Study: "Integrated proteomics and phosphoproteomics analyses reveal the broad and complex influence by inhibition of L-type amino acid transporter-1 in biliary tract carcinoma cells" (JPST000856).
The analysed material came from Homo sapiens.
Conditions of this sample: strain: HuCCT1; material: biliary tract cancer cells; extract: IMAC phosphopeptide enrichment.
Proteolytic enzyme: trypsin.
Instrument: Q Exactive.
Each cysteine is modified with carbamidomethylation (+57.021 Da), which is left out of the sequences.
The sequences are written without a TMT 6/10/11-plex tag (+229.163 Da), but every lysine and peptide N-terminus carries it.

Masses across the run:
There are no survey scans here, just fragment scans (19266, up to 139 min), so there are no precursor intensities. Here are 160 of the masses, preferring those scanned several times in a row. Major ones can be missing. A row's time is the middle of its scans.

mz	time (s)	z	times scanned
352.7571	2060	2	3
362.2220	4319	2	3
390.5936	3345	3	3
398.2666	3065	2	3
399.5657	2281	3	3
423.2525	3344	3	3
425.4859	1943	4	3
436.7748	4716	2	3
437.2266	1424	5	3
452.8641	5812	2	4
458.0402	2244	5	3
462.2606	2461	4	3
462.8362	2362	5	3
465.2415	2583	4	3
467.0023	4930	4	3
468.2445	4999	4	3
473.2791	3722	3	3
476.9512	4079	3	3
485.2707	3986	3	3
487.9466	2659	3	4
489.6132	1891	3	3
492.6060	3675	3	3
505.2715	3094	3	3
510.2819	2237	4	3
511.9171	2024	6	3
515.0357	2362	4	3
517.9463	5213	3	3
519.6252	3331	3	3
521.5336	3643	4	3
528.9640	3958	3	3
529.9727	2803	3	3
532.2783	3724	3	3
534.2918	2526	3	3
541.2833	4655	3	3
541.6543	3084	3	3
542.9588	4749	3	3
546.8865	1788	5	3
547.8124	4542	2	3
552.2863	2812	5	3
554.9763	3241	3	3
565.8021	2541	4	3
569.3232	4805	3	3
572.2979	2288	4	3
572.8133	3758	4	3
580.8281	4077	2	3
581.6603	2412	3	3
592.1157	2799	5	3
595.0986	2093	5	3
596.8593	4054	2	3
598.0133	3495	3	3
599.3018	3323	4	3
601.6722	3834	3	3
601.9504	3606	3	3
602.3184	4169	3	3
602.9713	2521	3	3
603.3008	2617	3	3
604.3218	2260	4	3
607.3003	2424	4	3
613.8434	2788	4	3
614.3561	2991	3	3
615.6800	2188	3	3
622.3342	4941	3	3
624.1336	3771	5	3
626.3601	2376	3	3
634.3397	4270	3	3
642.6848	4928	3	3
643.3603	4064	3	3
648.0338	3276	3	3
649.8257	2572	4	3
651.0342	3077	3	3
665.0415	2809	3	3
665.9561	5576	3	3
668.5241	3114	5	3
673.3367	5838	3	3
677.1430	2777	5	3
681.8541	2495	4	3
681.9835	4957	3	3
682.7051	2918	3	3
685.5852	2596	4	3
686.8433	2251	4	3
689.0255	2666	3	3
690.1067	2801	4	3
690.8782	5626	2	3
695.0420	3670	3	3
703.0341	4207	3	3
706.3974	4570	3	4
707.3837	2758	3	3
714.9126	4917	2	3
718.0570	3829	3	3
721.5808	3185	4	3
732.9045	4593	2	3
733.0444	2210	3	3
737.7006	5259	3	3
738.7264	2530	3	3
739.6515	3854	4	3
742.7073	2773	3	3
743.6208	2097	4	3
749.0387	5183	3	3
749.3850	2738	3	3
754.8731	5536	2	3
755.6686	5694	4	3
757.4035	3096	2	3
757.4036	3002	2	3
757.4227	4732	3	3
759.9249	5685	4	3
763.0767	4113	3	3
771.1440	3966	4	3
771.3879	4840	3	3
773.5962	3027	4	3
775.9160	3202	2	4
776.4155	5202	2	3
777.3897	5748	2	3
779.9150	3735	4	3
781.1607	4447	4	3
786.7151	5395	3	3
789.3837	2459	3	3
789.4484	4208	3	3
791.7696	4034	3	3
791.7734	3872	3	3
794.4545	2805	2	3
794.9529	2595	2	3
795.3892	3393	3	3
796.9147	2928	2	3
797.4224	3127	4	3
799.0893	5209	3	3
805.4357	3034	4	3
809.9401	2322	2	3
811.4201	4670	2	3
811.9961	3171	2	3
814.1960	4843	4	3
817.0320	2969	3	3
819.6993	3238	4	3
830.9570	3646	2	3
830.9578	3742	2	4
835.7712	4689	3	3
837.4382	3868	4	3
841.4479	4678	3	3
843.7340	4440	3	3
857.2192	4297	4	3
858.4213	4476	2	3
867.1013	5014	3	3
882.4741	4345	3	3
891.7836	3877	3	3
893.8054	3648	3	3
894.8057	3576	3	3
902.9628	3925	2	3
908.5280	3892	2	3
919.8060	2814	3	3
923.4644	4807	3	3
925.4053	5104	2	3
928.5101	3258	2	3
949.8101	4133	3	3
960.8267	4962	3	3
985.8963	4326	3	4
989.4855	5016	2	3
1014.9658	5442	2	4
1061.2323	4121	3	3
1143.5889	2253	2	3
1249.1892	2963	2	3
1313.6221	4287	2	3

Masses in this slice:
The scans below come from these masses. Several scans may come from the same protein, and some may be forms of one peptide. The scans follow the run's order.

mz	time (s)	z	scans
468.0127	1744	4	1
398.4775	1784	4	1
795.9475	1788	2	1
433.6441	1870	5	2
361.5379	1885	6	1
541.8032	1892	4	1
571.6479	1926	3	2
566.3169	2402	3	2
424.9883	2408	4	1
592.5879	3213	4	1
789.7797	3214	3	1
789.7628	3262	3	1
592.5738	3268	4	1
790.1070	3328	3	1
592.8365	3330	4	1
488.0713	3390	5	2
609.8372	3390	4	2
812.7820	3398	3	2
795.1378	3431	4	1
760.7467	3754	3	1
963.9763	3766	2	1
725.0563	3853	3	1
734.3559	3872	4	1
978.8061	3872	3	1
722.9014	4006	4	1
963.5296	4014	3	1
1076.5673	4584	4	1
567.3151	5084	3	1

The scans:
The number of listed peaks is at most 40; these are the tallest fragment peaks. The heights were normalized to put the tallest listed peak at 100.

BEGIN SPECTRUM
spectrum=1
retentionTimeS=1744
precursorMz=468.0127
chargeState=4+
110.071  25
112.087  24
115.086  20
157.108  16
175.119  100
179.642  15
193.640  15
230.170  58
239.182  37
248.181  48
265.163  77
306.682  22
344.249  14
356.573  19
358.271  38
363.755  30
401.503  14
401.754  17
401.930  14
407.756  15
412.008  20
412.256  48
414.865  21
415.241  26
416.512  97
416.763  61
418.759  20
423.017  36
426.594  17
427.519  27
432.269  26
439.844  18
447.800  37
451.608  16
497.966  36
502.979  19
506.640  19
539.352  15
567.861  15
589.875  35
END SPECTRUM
Shortlist: {"RKPAM(ox)TT(ph)PTRR": 0.90}
From: Protein SCAF11 (SCAF11, Q99590)
Fragment ions:
ion	m/z
imm(R-NH3)	112.087
y1-H2O	157.108
y1	175.119
b1(2+)	193.640
tag ion	230.170
y4(2+)	265.163
y5-H3PO4(2+)	306.682
a1	358.271
b2-NH3(2+)	363.755
y3-NH3	415.241
y3	432.269
b4-NH3(2+)	447.800

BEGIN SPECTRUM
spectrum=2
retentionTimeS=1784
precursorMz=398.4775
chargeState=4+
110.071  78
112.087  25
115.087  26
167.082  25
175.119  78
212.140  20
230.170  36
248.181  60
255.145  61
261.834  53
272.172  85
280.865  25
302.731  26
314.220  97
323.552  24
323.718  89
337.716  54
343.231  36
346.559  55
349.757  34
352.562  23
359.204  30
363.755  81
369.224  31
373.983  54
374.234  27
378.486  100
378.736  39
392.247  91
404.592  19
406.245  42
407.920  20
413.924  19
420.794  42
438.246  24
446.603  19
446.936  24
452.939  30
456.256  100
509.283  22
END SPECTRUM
Shortlist: {"KRPQS(ph)PSPR": 0.98}
From: Protein SCAF11 (SCAF11, Q99590)
Fragment ions:
ion	m/z
imm(R-NH3)	112.087
y1	175.119
tag ion	230.170
y2-NH3	255.145
y2	272.172
b3(3+)	280.865
b4(3+)	323.552
y3	359.204
b2-NH3(2+)	363.755
p-H3PO4(4+)	373.983
p-H3PO4(4+) isotope	374.234
b3(2+)	420.794
y4-H2O	438.246
y4	456.256

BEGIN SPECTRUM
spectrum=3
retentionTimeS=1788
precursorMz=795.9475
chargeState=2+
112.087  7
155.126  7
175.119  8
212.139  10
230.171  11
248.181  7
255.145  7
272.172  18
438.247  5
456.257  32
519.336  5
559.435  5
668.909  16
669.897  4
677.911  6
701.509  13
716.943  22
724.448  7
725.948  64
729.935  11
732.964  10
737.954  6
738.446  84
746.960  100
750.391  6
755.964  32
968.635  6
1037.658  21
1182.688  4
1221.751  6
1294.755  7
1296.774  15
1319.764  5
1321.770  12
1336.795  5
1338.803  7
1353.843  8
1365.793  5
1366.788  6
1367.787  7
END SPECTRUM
Same neutral mass as scan 2, in a different charge state and at about the same time. The peaks in common include that scan's y1, y2 and y4.
Shortlist: {"KRPQS(ph)PSPR": 0.99}
From: Protein SCAF11 (SCAF11, Q99590)
Fragment ions:
ion	m/z
imm(R-NH3)	112.087
y1	175.119
tag ion	230.171
y2-NH3	255.145
y2	272.172
y4-H2O	438.247
y4	456.257
b5-H3PO4(2+)	519.336
a1	559.435
p-H3PO4(2+)	746.960
y7-H3PO4	750.391
b4	968.635
b5-H3PO4	1037.658
b7-H3PO4	1221.751

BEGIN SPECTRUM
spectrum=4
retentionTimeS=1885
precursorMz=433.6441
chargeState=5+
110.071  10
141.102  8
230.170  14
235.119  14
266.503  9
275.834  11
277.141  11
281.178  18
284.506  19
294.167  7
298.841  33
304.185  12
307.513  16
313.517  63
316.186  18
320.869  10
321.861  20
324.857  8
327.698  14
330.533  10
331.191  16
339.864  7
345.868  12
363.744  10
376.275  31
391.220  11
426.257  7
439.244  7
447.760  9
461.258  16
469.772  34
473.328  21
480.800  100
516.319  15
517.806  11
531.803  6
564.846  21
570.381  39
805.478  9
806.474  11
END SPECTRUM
Shortlist: {"RERPTS(ph)PAPHRPPK": 0.60, "RERPT(ph)SPAPHRPPK": 0.35}
The fragments leave the site open.
From: NAD-dependent protein deacylase sirtuin-6 (SIRT6, Q8N6T7)
Fragment ions under the best match:
ion	m/z
imm(H)	110.071
tag ion	230.170
internal PH	235.119
internal HR	294.167
y6(3+)	320.869
b3-NH3(2+)	327.698
y4(2+)	363.744
y1	376.275
internal PHR	391.220
b5-H2O(2+)	426.257
b6-H3PO4(2+)	469.772
y2	473.328
y6(2+)	480.800
y7(2+)	516.319
y8(2+)	564.846
y3	570.381

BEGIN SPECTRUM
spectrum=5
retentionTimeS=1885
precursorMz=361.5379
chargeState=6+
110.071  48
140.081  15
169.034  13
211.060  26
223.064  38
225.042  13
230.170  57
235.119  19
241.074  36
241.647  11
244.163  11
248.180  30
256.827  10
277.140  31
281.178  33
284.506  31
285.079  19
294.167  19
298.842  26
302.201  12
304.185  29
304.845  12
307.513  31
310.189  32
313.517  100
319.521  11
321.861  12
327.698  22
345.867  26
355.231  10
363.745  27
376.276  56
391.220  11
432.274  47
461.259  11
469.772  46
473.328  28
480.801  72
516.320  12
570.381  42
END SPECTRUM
Shortlist: {"RERPTS(ph)PAPHRPPK": 0.90, "RERPT(ph)SPAPHRPPK": 0.05}
The fragments leave the site open.
From: NAD-dependent protein deacylase sirtuin-6 (SIRT6, Q8N6T7)
Fragment ions under the best match:
ion	m/z
imm(H)	110.071
tag ion	230.170
b4(3+)	256.827
b3-NH3(2+)	327.698
y4-NH3(2+)	355.231
y4(2+)	363.745
y1	376.276
internal PHR	391.220
y5(2+)	432.274
b6-H3PO4(2+)	469.772
y2	473.328
y6(2+)	480.801
y7(2+)	516.320
y3	570.381

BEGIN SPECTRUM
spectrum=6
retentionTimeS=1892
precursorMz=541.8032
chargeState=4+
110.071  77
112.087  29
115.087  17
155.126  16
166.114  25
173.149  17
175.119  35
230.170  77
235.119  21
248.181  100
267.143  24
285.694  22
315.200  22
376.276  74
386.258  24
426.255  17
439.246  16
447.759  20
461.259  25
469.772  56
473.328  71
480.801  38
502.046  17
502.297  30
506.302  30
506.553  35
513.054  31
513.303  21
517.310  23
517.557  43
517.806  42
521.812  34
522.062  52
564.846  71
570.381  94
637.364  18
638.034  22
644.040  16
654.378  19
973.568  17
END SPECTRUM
The same neutral mass as scan 5, in a different charge state and at about the same time. Shared peaks include that scan's y1, y2, y3 and y6(2+).
Shortlist: {"RERPTS(ph)PAPHRPPK": 0.75, "RERPT(ph)SPAPHRPPK": 0.15}
The fragments leave the site open.
From: NAD-dependent protein deacylase sirtuin-6 (SIRT6, Q8N6T7)
Fragment ions under the best match:
ion	m/z
imm(H)	110.071
imm(R-NH3)	112.087
tag ion	230.170
y3(2+)	285.694
y1	376.276
b5-H2O(2+)	426.255
b6-H3PO4(2+)	469.772
y2	473.328
y6(2+)	480.801
p-H3PO4(4+)	517.310
p-H3PO4(4+) isotope	517.557
p-H3PO4(4+) 2nd isotope	517.806
y8(2+)	564.846
y3	570.381

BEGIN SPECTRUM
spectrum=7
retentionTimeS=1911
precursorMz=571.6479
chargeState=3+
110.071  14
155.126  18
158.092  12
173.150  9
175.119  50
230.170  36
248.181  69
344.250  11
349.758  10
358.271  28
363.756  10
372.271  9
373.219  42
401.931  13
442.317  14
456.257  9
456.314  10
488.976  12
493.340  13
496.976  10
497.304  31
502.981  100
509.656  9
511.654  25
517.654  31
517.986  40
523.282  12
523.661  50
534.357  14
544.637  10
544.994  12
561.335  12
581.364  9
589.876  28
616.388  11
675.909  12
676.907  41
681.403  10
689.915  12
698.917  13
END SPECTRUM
Shortlist: {"RKPAM(ox)TT(ph)PTR": 0.95}
From: Protein SCAF11 (SCAF11, Q99590)
Fragment ions:
ion	m/z
y1-NH3	158.092
y1	175.119
tag ion	230.170
a1	358.271
b2-NH3(2+)	363.756
b2(2+)	372.271
y3	373.219
y4-H3PO4	456.257
b4(2+)	456.314

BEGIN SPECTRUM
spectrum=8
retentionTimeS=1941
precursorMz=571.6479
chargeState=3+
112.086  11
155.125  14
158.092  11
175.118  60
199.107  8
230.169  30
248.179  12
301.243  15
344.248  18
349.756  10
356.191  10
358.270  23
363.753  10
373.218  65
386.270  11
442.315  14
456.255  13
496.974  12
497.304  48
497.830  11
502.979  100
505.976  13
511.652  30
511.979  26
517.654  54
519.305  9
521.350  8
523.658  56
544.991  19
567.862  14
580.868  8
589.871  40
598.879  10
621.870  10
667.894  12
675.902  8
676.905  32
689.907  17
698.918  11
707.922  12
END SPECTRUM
Shortlist: {"RKPAM(ox)TT(ph)PTR": 0.90}
From: Protein SCAF11 (SCAF11, Q99590)
Fragment ions:
ion	m/z
imm(R-NH3)	112.086
y1-NH3	158.092
y1	175.118
tag ion	230.169
y3-NH3	356.191
a1	358.270
b2-NH3(2+)	363.753
y3	373.218
b1	386.270
y4-H3PO4	456.255
b7-H3PO4(2+)	621.870

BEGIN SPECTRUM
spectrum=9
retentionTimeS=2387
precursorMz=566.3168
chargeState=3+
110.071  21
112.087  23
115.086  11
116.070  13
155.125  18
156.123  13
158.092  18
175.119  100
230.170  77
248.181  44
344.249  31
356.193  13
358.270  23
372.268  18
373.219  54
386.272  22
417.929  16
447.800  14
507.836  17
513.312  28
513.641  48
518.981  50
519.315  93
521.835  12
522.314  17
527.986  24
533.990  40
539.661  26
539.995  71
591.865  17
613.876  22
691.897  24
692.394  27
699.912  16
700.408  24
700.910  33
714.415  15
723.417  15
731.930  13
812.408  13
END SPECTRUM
Against scan 7, the neutral mass is about 15.99 Da lighter. The peaks in common include scan 7's b2(2+), y1 and y3.
Shortlist: {"RKPAMTT(ph)PTR": 0.90, "RKPAMT(ph)TPTR": 0.10}
The fragments leave the site open.
From: Protein SCAF11 (SCAF11, Q99590)
Fragment ions under the best match:
ion	m/z
imm(R-NH3)	112.087
y1-NH3	158.092
y1	175.119
tag ion	230.170
y3-NH3	356.193
b2(2+)	372.268
y3	373.219
b1	386.272
b4-NH3(2+)	447.800
b5(2+)	521.835
b7-H3PO4(2+)	613.876

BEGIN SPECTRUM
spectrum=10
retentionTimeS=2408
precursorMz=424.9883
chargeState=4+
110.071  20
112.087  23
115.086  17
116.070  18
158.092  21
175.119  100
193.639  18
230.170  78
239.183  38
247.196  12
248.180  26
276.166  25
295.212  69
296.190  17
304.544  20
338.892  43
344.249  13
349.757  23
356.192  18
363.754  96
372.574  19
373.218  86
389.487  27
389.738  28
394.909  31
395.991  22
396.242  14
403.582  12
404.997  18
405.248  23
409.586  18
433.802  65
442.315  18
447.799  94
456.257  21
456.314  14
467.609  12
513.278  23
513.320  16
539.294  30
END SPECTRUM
Against scan 7, the neutral mass is about 16.00 Da lighter. Recurring here: that scan's b4(2+), y1 and y3.
Shortlist: {"RKPAMTT(ph)PTR": 0.95}
From: Protein SCAF11 (SCAF11, Q99590)
Fragment ions:
ion	m/z
imm(R-NH3)	112.087
y1-NH3	158.092
y1	175.119
b1(2+)	193.639
tag ion	230.170
y2	276.166
b4(3+)	304.544
y3-NH3	356.192
b2-NH3(2+)	363.754
y3	373.218
b4-NH3(2+)	447.799
y4-H3PO4	456.257
b4(2+)	456.314
b5-NH3(2+)	513.320

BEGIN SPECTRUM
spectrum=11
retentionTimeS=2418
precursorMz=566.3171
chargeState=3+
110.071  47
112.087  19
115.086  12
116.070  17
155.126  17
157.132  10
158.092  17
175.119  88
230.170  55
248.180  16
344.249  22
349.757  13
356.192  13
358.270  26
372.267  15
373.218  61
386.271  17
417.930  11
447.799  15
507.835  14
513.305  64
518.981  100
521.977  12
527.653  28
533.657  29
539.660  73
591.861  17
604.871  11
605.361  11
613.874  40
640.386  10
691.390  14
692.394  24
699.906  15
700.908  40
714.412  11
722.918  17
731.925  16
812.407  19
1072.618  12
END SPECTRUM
Same precursor as scan 9. Shared peaks include scan 9's b1, b2(2+), y1 and y3.
Shortlist: {"RKPAMTT(ph)PTR": 0.85, "none of these": 0.15}
From: Protein SCAF11 (SCAF11, Q99590)
Fragment ions:
ion	m/z
imm(R-NH3)	112.087
y1-NH3	158.092
y1	175.119
tag ion	230.170
y3-NH3	356.192
a1	358.270
b2(2+)	372.267
y3	373.218
b1	386.271
b4-NH3(2+)	447.799
p-H3PO4(3+)	533.657
b7-H3PO4(2+)	613.874

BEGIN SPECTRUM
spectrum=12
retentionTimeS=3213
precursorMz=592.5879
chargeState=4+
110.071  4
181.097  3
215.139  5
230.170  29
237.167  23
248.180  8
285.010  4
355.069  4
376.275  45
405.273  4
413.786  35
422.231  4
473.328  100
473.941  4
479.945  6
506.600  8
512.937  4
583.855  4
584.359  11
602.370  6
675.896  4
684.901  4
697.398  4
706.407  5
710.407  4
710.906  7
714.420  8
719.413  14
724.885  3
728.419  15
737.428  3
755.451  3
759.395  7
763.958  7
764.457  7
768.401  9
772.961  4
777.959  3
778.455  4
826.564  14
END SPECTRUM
Shortlist: {"KRT(ph)PNETTSVLEPK": 0.99}
From: Arginine/serine-rich protein PNISR (PNISR, Q8TF01)
Fragment ions:
ion	m/z
tag ion	230.170
y2(2+)	237.167
y1	376.275
b3-H3PO4(2+)	413.786
b6(3+)	422.231
y2	473.328
b6-H3PO4(2+)	583.855
y3-H2O	584.359
y3	602.370
b8-H3PO4(2+)	684.901
b8-H2O(2+)	724.885
b9-H3PO4(2+)	728.419
b9-H2O(2+)	768.401
b10-H3PO4(2+)	777.959
b10-H3PO4(2+) isotope	778.455
b3-H3PO4	826.564

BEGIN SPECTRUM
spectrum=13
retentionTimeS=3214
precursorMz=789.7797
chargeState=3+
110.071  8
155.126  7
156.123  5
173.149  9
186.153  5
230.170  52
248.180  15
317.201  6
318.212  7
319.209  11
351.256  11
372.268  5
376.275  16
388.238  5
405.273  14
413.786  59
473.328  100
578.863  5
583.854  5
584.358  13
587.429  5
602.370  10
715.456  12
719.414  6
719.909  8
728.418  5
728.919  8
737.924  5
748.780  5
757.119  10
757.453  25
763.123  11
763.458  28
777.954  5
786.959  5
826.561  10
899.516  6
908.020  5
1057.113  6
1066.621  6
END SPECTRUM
Same neutral mass as scan 12, in a different charge state and at about the same time. Shared peaks include scan 12's y1, y2 and y3.
Shortlist: {"KRT(ph)PNETTSVLEPK": 0.99}
From: Arginine/serine-rich protein PNISR (PNISR, Q8TF01)
Fragment ions:
ion	m/z
tag ion	230.170
b2(2+)	372.268
y1	376.275
b3-H3PO4(2+)	413.786
y2	473.328
b6-H3PO4(2+)	583.854
y3-H2O	584.358
b1	587.429
y3	602.370
y4	715.456
b9-H3PO4(2+)	728.418
b9-H3PO4(2+) isotope	728.919
p-H3PO4(3+)	757.119
p-H3PO4(3+) isotope	757.453
b10-H3PO4(2+)	777.954
b3-H3PO4	826.561

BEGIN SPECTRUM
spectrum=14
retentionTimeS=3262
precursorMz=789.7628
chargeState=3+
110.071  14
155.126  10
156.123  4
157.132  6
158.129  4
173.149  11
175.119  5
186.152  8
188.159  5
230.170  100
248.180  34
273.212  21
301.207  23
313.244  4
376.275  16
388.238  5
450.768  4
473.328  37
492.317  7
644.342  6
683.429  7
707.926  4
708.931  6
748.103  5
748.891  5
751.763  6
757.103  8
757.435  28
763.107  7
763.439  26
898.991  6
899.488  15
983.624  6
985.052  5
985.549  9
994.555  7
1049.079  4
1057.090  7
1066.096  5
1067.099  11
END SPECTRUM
Shortlist: {"APLKDEQEMRAS(ph)PK": 0.90}
From: E3 ubiquitin-protein ligase MYCBP2 (MYCBP2, O75592)
Fragment ions:
ion	m/z
tag ion	230.170
a1	273.212
b1	301.207
y1	376.275
y6-H3PO4(2+)	450.768
y2	473.328
b5(2+)	492.317
internal PLKD	683.429
p-H3PO4(3+)	757.103
b12-H3PO4(2+)	898.991
b5	983.624
y13-H3PO4(2+)	985.052
y13-H3PO4(2+) isotope	985.549

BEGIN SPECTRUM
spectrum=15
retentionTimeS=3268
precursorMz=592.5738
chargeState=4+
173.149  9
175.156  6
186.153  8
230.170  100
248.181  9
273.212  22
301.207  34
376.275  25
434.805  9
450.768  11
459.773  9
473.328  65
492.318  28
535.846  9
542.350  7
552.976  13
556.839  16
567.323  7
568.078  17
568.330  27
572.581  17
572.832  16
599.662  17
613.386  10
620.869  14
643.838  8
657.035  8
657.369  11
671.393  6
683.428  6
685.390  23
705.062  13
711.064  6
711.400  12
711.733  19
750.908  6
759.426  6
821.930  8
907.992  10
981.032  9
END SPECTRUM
Same neutral mass as scan 14, at another charge and at about the same time. The peaks in common include scan 14's b1, b5(2+), y1 and y2.
Shortlist: {"APLKDEQEMRAS(ph)PK": 0.99}
From: E3 ubiquitin-protein ligase MYCBP2 (MYCBP2, O75592)
Fragment ions:
ion	m/z
tag ion	230.170
a1	273.212
b1	301.207
y1	376.275
b4(2+)	434.805
y6-H3PO4(2+)	450.768
y2	473.328
b5(2+)	492.318
y3-H3PO4	542.350
b10(3+)	552.976
b6(2+)	556.839
p-H3PO4(4+)	568.078
p-H3PO4(4+) isotope	568.330
y4-H3PO4	613.386
b7(2+)	620.869
y9-H3PO4(2+)	643.838
internal PLKD	683.428
b8(2+)	685.390
b9(2+)	750.908

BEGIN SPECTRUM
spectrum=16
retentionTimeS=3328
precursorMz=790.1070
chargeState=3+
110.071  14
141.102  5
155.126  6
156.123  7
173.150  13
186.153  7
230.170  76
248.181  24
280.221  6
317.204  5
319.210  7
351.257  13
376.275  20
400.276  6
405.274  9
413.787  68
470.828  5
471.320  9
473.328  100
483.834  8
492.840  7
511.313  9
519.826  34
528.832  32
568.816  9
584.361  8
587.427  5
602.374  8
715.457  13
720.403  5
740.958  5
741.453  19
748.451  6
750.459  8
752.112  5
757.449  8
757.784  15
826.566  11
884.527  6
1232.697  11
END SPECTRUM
Shortlist: {"KRT(ph)PNETTSVLEPK with an M+1 precursor": 0.60, "KRTPN(deam)ET(ph)TSVLEPK": 0.25, "none of these": 0.15}
From: Arginine/serine-rich protein PNISR (PNISR, Q8TF01)
Fragment ions under the best match:
ion	m/z
tag ion	230.170
y1	376.275
b3-H3PO4(2+)	413.787
y2	473.328
y3-H2O	584.361
b1	587.427
y3	602.374
y4	715.457
b3-H3PO4	826.566
y6-NH3	884.527
y9	1232.697

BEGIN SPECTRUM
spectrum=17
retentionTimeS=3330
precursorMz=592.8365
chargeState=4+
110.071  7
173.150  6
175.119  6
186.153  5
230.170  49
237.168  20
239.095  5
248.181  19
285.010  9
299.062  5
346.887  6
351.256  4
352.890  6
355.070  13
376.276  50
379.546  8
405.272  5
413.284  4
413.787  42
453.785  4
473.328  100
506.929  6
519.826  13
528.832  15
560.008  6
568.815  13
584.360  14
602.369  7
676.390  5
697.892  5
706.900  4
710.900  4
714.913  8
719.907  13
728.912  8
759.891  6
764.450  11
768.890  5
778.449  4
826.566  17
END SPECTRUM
Shortlist: {"KRTPN(deam)ET(ph)TSVLEPK": 0.30, "KRT(ph)PNETTSVLEPK with an M+1 precursor": 0.20, "none of these": 0.50}
From: Arginine/serine-rich protein PNISR (PNISR, Q8TF01), if the peptide is right
Fragment ions under the best match:
ion	m/z
tag ion	230.170
y2(2+)	237.168
b5(3+)	352.890
y1	376.276
b3-H2O(2+)	413.787
y2	473.328
b5-H2O(2+)	519.826
b5(2+)	528.832
y3-H2O	584.360
y3	602.369
b9-H3PO4(2+)	728.912
b9-H2O(2+)	768.890
b10-H3PO4(2+)	778.449
b3-H2O	826.566

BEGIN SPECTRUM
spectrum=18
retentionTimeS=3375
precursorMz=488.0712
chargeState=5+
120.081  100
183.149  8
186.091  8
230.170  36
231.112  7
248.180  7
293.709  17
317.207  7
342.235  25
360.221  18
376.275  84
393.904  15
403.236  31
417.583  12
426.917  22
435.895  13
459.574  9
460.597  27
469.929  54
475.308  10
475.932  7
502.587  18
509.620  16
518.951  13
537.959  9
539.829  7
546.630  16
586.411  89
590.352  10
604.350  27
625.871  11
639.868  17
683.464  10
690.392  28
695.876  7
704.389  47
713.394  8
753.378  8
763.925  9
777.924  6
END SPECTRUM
Shortlist: {"RKHS(ph)EEAEFTPPLK": 0.99}
From: DNA-directed RNA polymerase I subunit RPA43 (POLR1F, Q3B726)
Fragment ions:
ion	m/z
imm(F)	120.081
tag ion	230.170
y3(2+)	293.709
y4(2+)	342.235
y1	376.275
b6(3+)	435.895
b7(3+)	459.574
b4-H3PO4(2+)	475.308
b8(3+)	502.587
b5-H3PO4(2+)	539.829
y3	586.411
b6-H3PO4(2+)	604.350
b7-H3PO4(2+)	639.868
y4	683.464
b8-H3PO4(2+)	704.389
b8(2+)	753.378
b9-H3PO4(2+)	777.924

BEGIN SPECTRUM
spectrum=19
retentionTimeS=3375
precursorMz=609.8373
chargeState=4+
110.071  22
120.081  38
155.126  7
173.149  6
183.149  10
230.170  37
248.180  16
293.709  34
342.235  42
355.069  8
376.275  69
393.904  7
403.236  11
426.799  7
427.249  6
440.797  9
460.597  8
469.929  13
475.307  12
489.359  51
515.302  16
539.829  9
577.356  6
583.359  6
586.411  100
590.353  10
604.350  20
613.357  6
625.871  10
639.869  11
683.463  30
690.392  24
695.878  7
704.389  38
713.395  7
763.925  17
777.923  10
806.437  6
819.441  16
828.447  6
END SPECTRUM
Same neutral mass as scan 18, in a different charge state and at about the same time. Shared peaks include that scan's y1, y3, y3(2+), y4 and y4(2+).
Shortlist: {"RKHS(ph)EEAEFTPPLK": 0.99}
From: DNA-directed RNA polymerase I subunit RPA43 (POLR1F, Q3B726)
Fragment ions:
ion	m/z
imm(H)	110.071
imm(F)	120.081
tag ion	230.170
y3(2+)	293.709
y4(2+)	342.235
y1	376.275
b3(2+)	440.797
b4-H3PO4(2+)	475.307
y2	489.359
b5-H3PO4(2+)	539.829
y3	586.411
b6-H3PO4(2+)	604.350
b7-H3PO4(2+)	639.869
y4	683.463
b8-H3PO4(2+)	704.389
b9-H3PO4(2+)	777.923
b10-H3PO4(2+)	828.447

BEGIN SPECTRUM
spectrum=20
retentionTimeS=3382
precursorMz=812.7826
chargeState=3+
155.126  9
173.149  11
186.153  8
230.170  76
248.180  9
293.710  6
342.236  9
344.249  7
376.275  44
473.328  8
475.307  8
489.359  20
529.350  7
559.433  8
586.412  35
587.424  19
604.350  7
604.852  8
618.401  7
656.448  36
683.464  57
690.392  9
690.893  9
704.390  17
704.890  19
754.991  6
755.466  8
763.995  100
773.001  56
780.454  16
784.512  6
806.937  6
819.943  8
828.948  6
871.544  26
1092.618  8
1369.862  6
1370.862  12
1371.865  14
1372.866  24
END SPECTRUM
The same neutral mass as scan 19, in a different charge state and at about the same time. The peaks in common include that scan's y1, y2, y3, y3(2+), y4 and y4(2+).
Shortlist: {"RKHS(ph)EEAEFTPPLK": 0.98}
From: DNA-directed RNA polymerase I subunit RPA43 (POLR1F, Q3B726)
Fragment ions:
ion	m/z
tag ion	230.170
y3(2+)	293.710
y4(2+)	342.236
y1	376.275
b4-H3PO4(2+)	475.307
y2	489.359
y3	586.412
b6-H3PO4(2+)	604.350
b6-H3PO4(2+) isotope	604.852
y4	683.464
b8-H3PO4(2+)	704.390
b8-H3PO4(2+) isotope	704.890
y5	784.512

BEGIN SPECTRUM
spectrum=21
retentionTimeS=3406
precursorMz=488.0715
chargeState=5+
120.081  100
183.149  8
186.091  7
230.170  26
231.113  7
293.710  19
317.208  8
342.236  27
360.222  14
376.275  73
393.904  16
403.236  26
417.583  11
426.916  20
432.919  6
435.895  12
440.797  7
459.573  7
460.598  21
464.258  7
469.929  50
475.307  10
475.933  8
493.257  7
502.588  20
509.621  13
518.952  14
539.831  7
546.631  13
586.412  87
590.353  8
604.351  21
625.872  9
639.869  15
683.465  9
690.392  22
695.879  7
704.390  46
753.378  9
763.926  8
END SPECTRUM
The same neutral mass as scan 19, in a different charge state. Recurring here: that scan's b3(2+), y1, y3, y3(2+), y4 and y4(2+).
Shortlist: {"RKHS(ph)EEAEFTPPLK": 0.99}
From: DNA-directed RNA polymerase I subunit RPA43 (POLR1F, Q3B726)
Fragment ions:
ion	m/z
imm(F)	120.081
tag ion	230.170
y3(2+)	293.710
y4(2+)	342.236
y1	376.275
b6(3+)	435.895
b3(2+)	440.797
b7(3+)	459.573
b4-H3PO4(2+)	475.307
b8(3+)	502.588
b5-H3PO4(2+)	539.831
y3	586.412
b6-H3PO4(2+)	604.351
b7-H3PO4(2+)	639.869
y4	683.465
b8-H3PO4(2+)	704.390
b8(2+)	753.378

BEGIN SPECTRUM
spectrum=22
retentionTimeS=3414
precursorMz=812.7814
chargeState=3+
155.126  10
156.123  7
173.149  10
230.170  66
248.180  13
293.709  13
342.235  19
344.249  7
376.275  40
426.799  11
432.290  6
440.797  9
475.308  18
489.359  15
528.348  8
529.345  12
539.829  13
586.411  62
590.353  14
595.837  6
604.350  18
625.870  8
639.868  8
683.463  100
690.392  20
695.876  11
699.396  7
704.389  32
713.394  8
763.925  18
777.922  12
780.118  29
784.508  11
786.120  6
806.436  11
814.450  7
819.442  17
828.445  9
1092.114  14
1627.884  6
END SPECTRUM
The same neutral mass as scan 21, at another charge and at about the same time. The peaks in common include scan 21's b3(2+), y1, y3, y3(2+), y4 and y4(2+).
Shortlist: {"RKHS(ph)EEAEFTPPLK": 0.99}
From: DNA-directed RNA polymerase I subunit RPA43 (POLR1F, Q3B726)
Fragment ions:
ion	m/z
tag ion	230.170
y3(2+)	293.709
y4(2+)	342.235
y1	376.275
b3(2+)	440.797
b4-H3PO4(2+)	475.308
y2	489.359
b5-H3PO4(2+)	539.829
y3	586.411
b6-H3PO4(2+)	604.350
b7-H3PO4(2+)	639.868
y4	683.463
b8-H3PO4(2+)	704.389
b9-H3PO4(2+)	777.922
p-H3PO4(3+)	780.118
y5	784.508
b10-H3PO4(2+)	828.445

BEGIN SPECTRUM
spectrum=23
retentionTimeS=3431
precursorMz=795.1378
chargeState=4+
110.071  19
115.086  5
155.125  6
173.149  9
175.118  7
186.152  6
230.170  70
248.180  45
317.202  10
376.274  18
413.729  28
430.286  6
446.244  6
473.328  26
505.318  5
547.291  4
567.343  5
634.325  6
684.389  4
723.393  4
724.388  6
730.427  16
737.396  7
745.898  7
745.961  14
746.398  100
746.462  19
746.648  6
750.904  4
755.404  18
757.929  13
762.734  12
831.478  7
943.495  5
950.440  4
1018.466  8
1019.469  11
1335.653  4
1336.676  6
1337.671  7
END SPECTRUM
Shortlist: {"SRFHS(ph)PSTTWS(ph)PNKDTPQEK": 0.65, "SRFHS(ph)PS(ph)TTWSPNKDTPQEK": 0.10, "SRFHS(ph)PST(ph)TWSPNKDTPQEK": 0.10, "SRFHS(ph)PSTT(ph)WSPNKDTPQEK": 0.05}
The fragments leave the site open.
From: Protein SCAF11 (SCAF11, Q99590)
Fragment ions under the best match:
ion	m/z
imm(H)	110.071
tag ion	230.170
b1	317.202
y1	376.274
b5-H3PO4(2+)	413.729
y2	505.318
internal PNKD	684.389
y4	730.427
y9(2+)	757.929
y5	831.478

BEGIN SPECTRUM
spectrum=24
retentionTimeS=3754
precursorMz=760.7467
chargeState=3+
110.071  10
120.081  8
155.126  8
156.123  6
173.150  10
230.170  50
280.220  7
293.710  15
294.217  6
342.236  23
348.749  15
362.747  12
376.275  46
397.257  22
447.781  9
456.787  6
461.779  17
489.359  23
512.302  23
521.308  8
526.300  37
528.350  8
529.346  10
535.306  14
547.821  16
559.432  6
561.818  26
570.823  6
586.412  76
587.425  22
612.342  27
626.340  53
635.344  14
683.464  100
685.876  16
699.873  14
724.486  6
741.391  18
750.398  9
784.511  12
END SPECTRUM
Against scan 18, this peptide measures about 156.10 Da lighter. Shared peaks include that scan's y1, y3, y3(2+), y4 and y4(2+).
Shortlist: {"KHS(ph)EEAEFTPPLK": 0.99}
From: DNA-directed RNA polymerase I subunit RPA43 (POLR1F, Q3B726)
Fragment ions:
ion	m/z
imm(H)	110.071
imm(F)	120.081
tag ion	230.170
y3(2+)	293.710
b1(2+)	294.217
y4(2+)	342.236
b2(2+)	362.747
y1	376.275
b3-H3PO4(2+)	397.257
b4-H3PO4(2+)	461.779
y2	489.359
b5-H3PO4(2+)	526.300
a1	559.432
b6-H3PO4(2+)	561.818
y3	586.412
b1	587.425
b7-H3PO4(2+)	626.340
y4	683.464
b8-H3PO4(2+)	699.873
b2	724.486
b9-H3PO4(2+)	750.398
y5	784.511

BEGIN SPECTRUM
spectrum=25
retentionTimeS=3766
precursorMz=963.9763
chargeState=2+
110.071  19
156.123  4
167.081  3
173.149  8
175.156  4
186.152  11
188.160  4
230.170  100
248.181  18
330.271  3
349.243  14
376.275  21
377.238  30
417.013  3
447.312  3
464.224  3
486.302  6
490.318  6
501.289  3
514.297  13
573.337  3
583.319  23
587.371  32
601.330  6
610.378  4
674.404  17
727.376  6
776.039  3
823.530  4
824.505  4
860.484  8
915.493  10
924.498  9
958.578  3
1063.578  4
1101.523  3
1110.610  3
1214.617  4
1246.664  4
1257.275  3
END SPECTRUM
Shortlist: {"FHS(ph)PSTTWSPNK": 0.85, "FHSPS(ph)TTWSPNK": 0.05}
The fragments leave the site open.
From: Protein SCAF11 (SCAF11, Q99590)
Fragment ions under the best match:
ion	m/z
imm(H)	110.071
tag ion	230.170
a1	349.243
y1	376.275
b1	377.238
a2	486.302
y2	490.318
b2	514.297
b3-H3PO4	583.319
y3	587.371
y4	674.404
y5	860.484
y9	1246.664

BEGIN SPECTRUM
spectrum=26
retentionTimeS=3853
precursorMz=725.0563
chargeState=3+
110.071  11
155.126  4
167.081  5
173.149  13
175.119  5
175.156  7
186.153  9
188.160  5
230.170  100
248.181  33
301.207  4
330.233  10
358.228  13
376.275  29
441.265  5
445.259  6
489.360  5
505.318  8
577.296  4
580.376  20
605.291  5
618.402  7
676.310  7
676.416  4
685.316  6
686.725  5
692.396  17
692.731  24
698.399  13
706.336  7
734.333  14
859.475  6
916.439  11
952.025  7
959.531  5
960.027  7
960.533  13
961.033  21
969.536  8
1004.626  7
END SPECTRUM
Shortlist: {"QSCELS(ph)PSKLEK": 0.99}
From: Ras GTPase-activating protein 1 (RASA1, P20936)
Fragment ions:
ion	m/z
tag ion	230.170
a1	330.233
b1	358.228
y1	376.275
b2	445.259
y2	505.318
a3	577.296
y6(2+)	580.376
b3	605.291
y3	618.402
p-H3PO4(3+)	692.396
p-H3PO4(3+) isotope	692.731
a4	706.336
b4	734.333
y11-H3PO4(2+)	859.475
b6-H3PO4	916.439

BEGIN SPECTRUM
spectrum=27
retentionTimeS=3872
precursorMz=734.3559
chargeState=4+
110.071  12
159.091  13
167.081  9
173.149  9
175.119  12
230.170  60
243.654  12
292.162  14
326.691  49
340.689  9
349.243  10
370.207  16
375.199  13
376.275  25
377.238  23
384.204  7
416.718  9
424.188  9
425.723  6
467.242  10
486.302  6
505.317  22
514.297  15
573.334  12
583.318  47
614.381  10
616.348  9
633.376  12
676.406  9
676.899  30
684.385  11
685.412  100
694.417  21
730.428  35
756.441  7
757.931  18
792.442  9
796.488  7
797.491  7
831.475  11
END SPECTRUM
Compared with scan 25, the neutral mass is about 1007.46 Da heavier. The peaks in common include scan 25's b1, b2 and y1.
Shortlist: {"FHS(ph)PSTTWS(ph)PNKDTPQEK": 0.90}
From: Protein SCAF11 (SCAF11, Q99590)
Fragment ions:
ion	m/z
imm(H)	110.071
imm(W)	159.091
tag ion	230.170
b3-H3PO4(2+)	292.162
b4-H3PO4(2+)	340.689
a1	349.243
y1	376.275
b1	377.238
b5-H3PO4(2+)	384.204
b5-H2O(2+)	424.188
a2	486.302
y2	505.317
b2	514.297
b3-H3PO4	583.318
y3-NH3	616.348
y3	633.376
internal PNKD	684.385
y4	730.428
y9(2+)	757.931
y10-H3PO4(2+)	792.442
y5	831.475

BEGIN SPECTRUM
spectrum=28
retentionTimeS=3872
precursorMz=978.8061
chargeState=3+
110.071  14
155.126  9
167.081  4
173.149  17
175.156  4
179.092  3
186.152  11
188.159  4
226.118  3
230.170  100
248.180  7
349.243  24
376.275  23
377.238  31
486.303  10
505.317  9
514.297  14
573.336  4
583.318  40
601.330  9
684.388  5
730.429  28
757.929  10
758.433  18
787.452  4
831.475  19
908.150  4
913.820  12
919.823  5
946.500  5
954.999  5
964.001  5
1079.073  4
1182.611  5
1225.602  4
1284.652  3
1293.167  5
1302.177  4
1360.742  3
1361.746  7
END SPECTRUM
Shortlist: {"FHSPS(ph)TTWS(ph)PNKDTPQEK": 0.30, "FHSPST(ph)TWS(ph)PNKDTPQEK": 0.20, "FHSPSTT(ph)WS(ph)PNKDTPQEK": 0.15, "FHS(ph)PSTTWS(ph)PNKDTPQEK": 0.10, "none of these": 0.25}
The fragments leave the site open.
From: Protein SCAF11 (SCAF11, Q99590), if the peptide is right
Fragment ions under the best match:
ion	m/z
imm(H)	110.071
internal PQ	226.118
tag ion	230.170
a1	349.243
y1	376.275
b1	377.238
a2	486.303
y2	505.317
b2	514.297
a3	573.336
b3-H2O	583.318
b3	601.330
internal PNKD	684.388
y4	730.429
y9(2+)	757.929
y9(2+) isotope	758.433
y5	831.475
y6	946.500

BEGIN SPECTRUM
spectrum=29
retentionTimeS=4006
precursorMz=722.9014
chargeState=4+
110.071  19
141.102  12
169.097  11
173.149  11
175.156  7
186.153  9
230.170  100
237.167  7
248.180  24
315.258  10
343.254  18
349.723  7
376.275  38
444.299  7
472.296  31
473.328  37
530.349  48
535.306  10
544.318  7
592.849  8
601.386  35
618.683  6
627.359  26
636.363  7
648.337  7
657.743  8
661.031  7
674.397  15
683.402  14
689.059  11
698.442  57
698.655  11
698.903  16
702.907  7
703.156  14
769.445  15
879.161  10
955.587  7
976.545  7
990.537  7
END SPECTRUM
Shortlist: {"LEPKEES(ph)PTRINGSIPAGPK with an M+1 precursor": 0.70, "LEPKEESPT(ph)RIN(deam)GSIPAGPK": 0.20, "LEPKEESPT(ph)RINGSIPAGPK with an M+1 precursor": 0.05}
From: NAD-dependent protein deacylase sirtuin-6 (SIRT6, Q8N6T7)
Fragment ions under the best match:
ion	m/z
internal PA-CO	141.102
internal PA	169.097
tag ion	230.170
y2(2+)	237.167
a1	315.258
b1	343.254
y5(2+)	349.723
y1	376.275
a2	444.299
b2	472.296
y2	473.328
y3	530.349
b6(2+)	592.849
y4	601.386
b7-H3PO4(2+)	627.359
y5	698.442

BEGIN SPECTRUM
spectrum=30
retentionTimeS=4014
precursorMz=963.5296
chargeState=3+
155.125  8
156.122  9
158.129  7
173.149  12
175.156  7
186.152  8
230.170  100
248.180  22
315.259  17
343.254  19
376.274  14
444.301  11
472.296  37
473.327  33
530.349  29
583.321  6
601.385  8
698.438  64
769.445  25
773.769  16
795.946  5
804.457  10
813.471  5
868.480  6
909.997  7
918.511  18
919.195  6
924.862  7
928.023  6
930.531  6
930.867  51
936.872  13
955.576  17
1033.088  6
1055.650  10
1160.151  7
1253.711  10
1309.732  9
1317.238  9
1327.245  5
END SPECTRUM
Shortlist: {"LEPKEES(ph)PTRIN(deam)GSIPAGPK": 0.90}
From: NAD-dependent protein deacylase sirtuin-6 (SIRT6, Q8N6T7)
Fragment ions:
ion	m/z
tag ion	230.170
a1	315.259
b1	343.254
y1	376.274
a2	444.301
b2	472.296
y2	473.327
y3	530.349
internal PTRIN(deam)	583.321
y4	601.385
y5	698.438
y13(2+)	769.445
b10-H3PO4(2+)	804.457
y15-H3PO4(2+)	868.480
b11(2+)	909.997
b12-H3PO4(2+)	918.511
p-H3PO4(3+)	930.867
y8	955.576
b5	1055.650
y18-H3PO4(2+)	1160.151
b7-H3PO4	1253.711

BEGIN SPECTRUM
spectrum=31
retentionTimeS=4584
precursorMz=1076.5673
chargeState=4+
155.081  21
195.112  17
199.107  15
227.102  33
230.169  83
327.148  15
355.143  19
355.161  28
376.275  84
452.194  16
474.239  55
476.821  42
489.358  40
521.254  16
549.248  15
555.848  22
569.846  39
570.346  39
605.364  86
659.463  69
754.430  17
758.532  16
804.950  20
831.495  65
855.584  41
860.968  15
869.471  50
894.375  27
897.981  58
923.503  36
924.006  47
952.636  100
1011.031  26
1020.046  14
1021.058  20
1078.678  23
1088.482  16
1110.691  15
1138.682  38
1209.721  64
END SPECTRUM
Shortlist: no peptide assigned

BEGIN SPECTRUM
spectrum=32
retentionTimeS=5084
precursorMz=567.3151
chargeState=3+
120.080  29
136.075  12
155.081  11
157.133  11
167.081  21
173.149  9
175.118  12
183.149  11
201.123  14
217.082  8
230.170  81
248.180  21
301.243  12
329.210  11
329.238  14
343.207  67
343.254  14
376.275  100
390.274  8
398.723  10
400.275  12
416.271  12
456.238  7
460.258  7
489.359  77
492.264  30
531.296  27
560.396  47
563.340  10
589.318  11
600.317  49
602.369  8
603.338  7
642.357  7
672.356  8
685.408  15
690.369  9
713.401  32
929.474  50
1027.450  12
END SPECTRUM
Shortlist: {"VSDS(ph)LTDLALK": 0.90, "VSDSLT(ph)DLALK": 0.05}
The fragments leave the site open.
From: Activating signal cointegrator 1 complex subunit 3 (ASCC3, Q8N3C0)
Fragment ions under the best match:
ion	m/z
internal TD	217.082
tag ion	230.170
a1	301.243
b1	329.238
y1	376.275
b2	416.271
y2	489.359
b3	531.296
y3	560.396
b4-H3PO4	600.317
b5-H3PO4	713.401
b7-H3PO4	929.474
b7	1027.450

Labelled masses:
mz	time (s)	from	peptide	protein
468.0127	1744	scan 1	RKPAM(ox)TT(ph)PTRR	SCAF11
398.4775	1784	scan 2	KRPQS(ph)PSPR	SCAF11
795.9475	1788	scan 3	KRPQS(ph)PSPR	SCAF11
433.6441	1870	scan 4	RERPTS(ph)PAPHRPPK (site uncertain)	SIRT6
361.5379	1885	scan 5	RERPTS(ph)PAPHRPPK (site uncertain)	SIRT6
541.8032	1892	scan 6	RERPTS(ph)PAPHRPPK (site uncertain)	SIRT6
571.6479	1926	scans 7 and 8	RKPAM(ox)TT(ph)PTR	SCAF11
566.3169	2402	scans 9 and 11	RKPAMTT(ph)PTR (site uncertain)	SCAF11
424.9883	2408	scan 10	RKPAMTT(ph)PTR	SCAF11
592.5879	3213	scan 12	KRT(ph)PNETTSVLEPK	PNISR
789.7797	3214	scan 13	KRT(ph)PNETTSVLEPK	PNISR
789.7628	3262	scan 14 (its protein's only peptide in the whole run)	APLKDEQEMRAS(ph)PK	MYCBP2 (rests on one peptide)
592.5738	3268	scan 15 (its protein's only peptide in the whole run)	APLKDEQEMRAS(ph)PK	MYCBP2 (rests on one peptide)
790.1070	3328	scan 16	KRT(ph)PNETTSVLEPK with an M+1 precursor (modification uncertain)	PNISR
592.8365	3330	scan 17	KRTPN(deam)ET(ph)TSVLEPK (only a guess)	PNISR, if the peptide is right
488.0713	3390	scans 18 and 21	RKHS(ph)EEAEFTPPLK	POLR1F
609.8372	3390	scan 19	RKHS(ph)EEAEFTPPLK	POLR1F
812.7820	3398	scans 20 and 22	RKHS(ph)EEAEFTPPLK	POLR1F
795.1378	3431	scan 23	SRFHS(ph)PSTTWS(ph)PNKDTPQEK (site uncertain)	SCAF11
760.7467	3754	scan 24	KHS(ph)EEAEFTPPLK	POLR1F
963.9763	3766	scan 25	FHS(ph)PSTTWSPNK (site uncertain)	SCAF11
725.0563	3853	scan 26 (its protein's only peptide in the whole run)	QSCELS(ph)PSKLEK	RASA1 (rests on one peptide)
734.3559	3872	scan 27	FHS(ph)PSTTWS(ph)PNKDTPQEK	SCAF11
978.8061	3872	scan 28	FHSPS(ph)TTWS(ph)PNKDTPQEK (only a guess)	SCAF11, if the peptide is right
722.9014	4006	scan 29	LEPKEES(ph)PTRINGSIPAGPK with an M+1 precursor (modification uncertain)	SIRT6
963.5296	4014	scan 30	LEPKEES(ph)PTRIN(deam)GSIPAGPK	SIRT6
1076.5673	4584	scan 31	unknown	-
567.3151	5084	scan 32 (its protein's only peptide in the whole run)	VSDS(ph)LTDLALK (site uncertain)	ASCC3 (rests on one peptide)

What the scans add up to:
- Scans 1, 2, 3, 7, 8, 9, 10, 11, 23, 25 and 27: 6 peptides of Protein SCAF11 (SCAF11, Q99590). These scans cover residues 312-322 and 792-820 of its 1463 residues. Scan 28 may belong here too.
- Scans 4, 5, 6, 29 and 30: 2 peptides of NAD-dependent protein deacylase sirtuin-6 (SIRT6, Q8N6T7). These scans cover residues 297-316 and 333-346 of its 355 residues.
- Scans 18, 19, 20, 21, 22 and 24: 2 peptides of DNA-directed RNA polymerase I subunit RPA43 (POLR1F, Q3B726). These scans cover residues 313-326 of its 338 residues.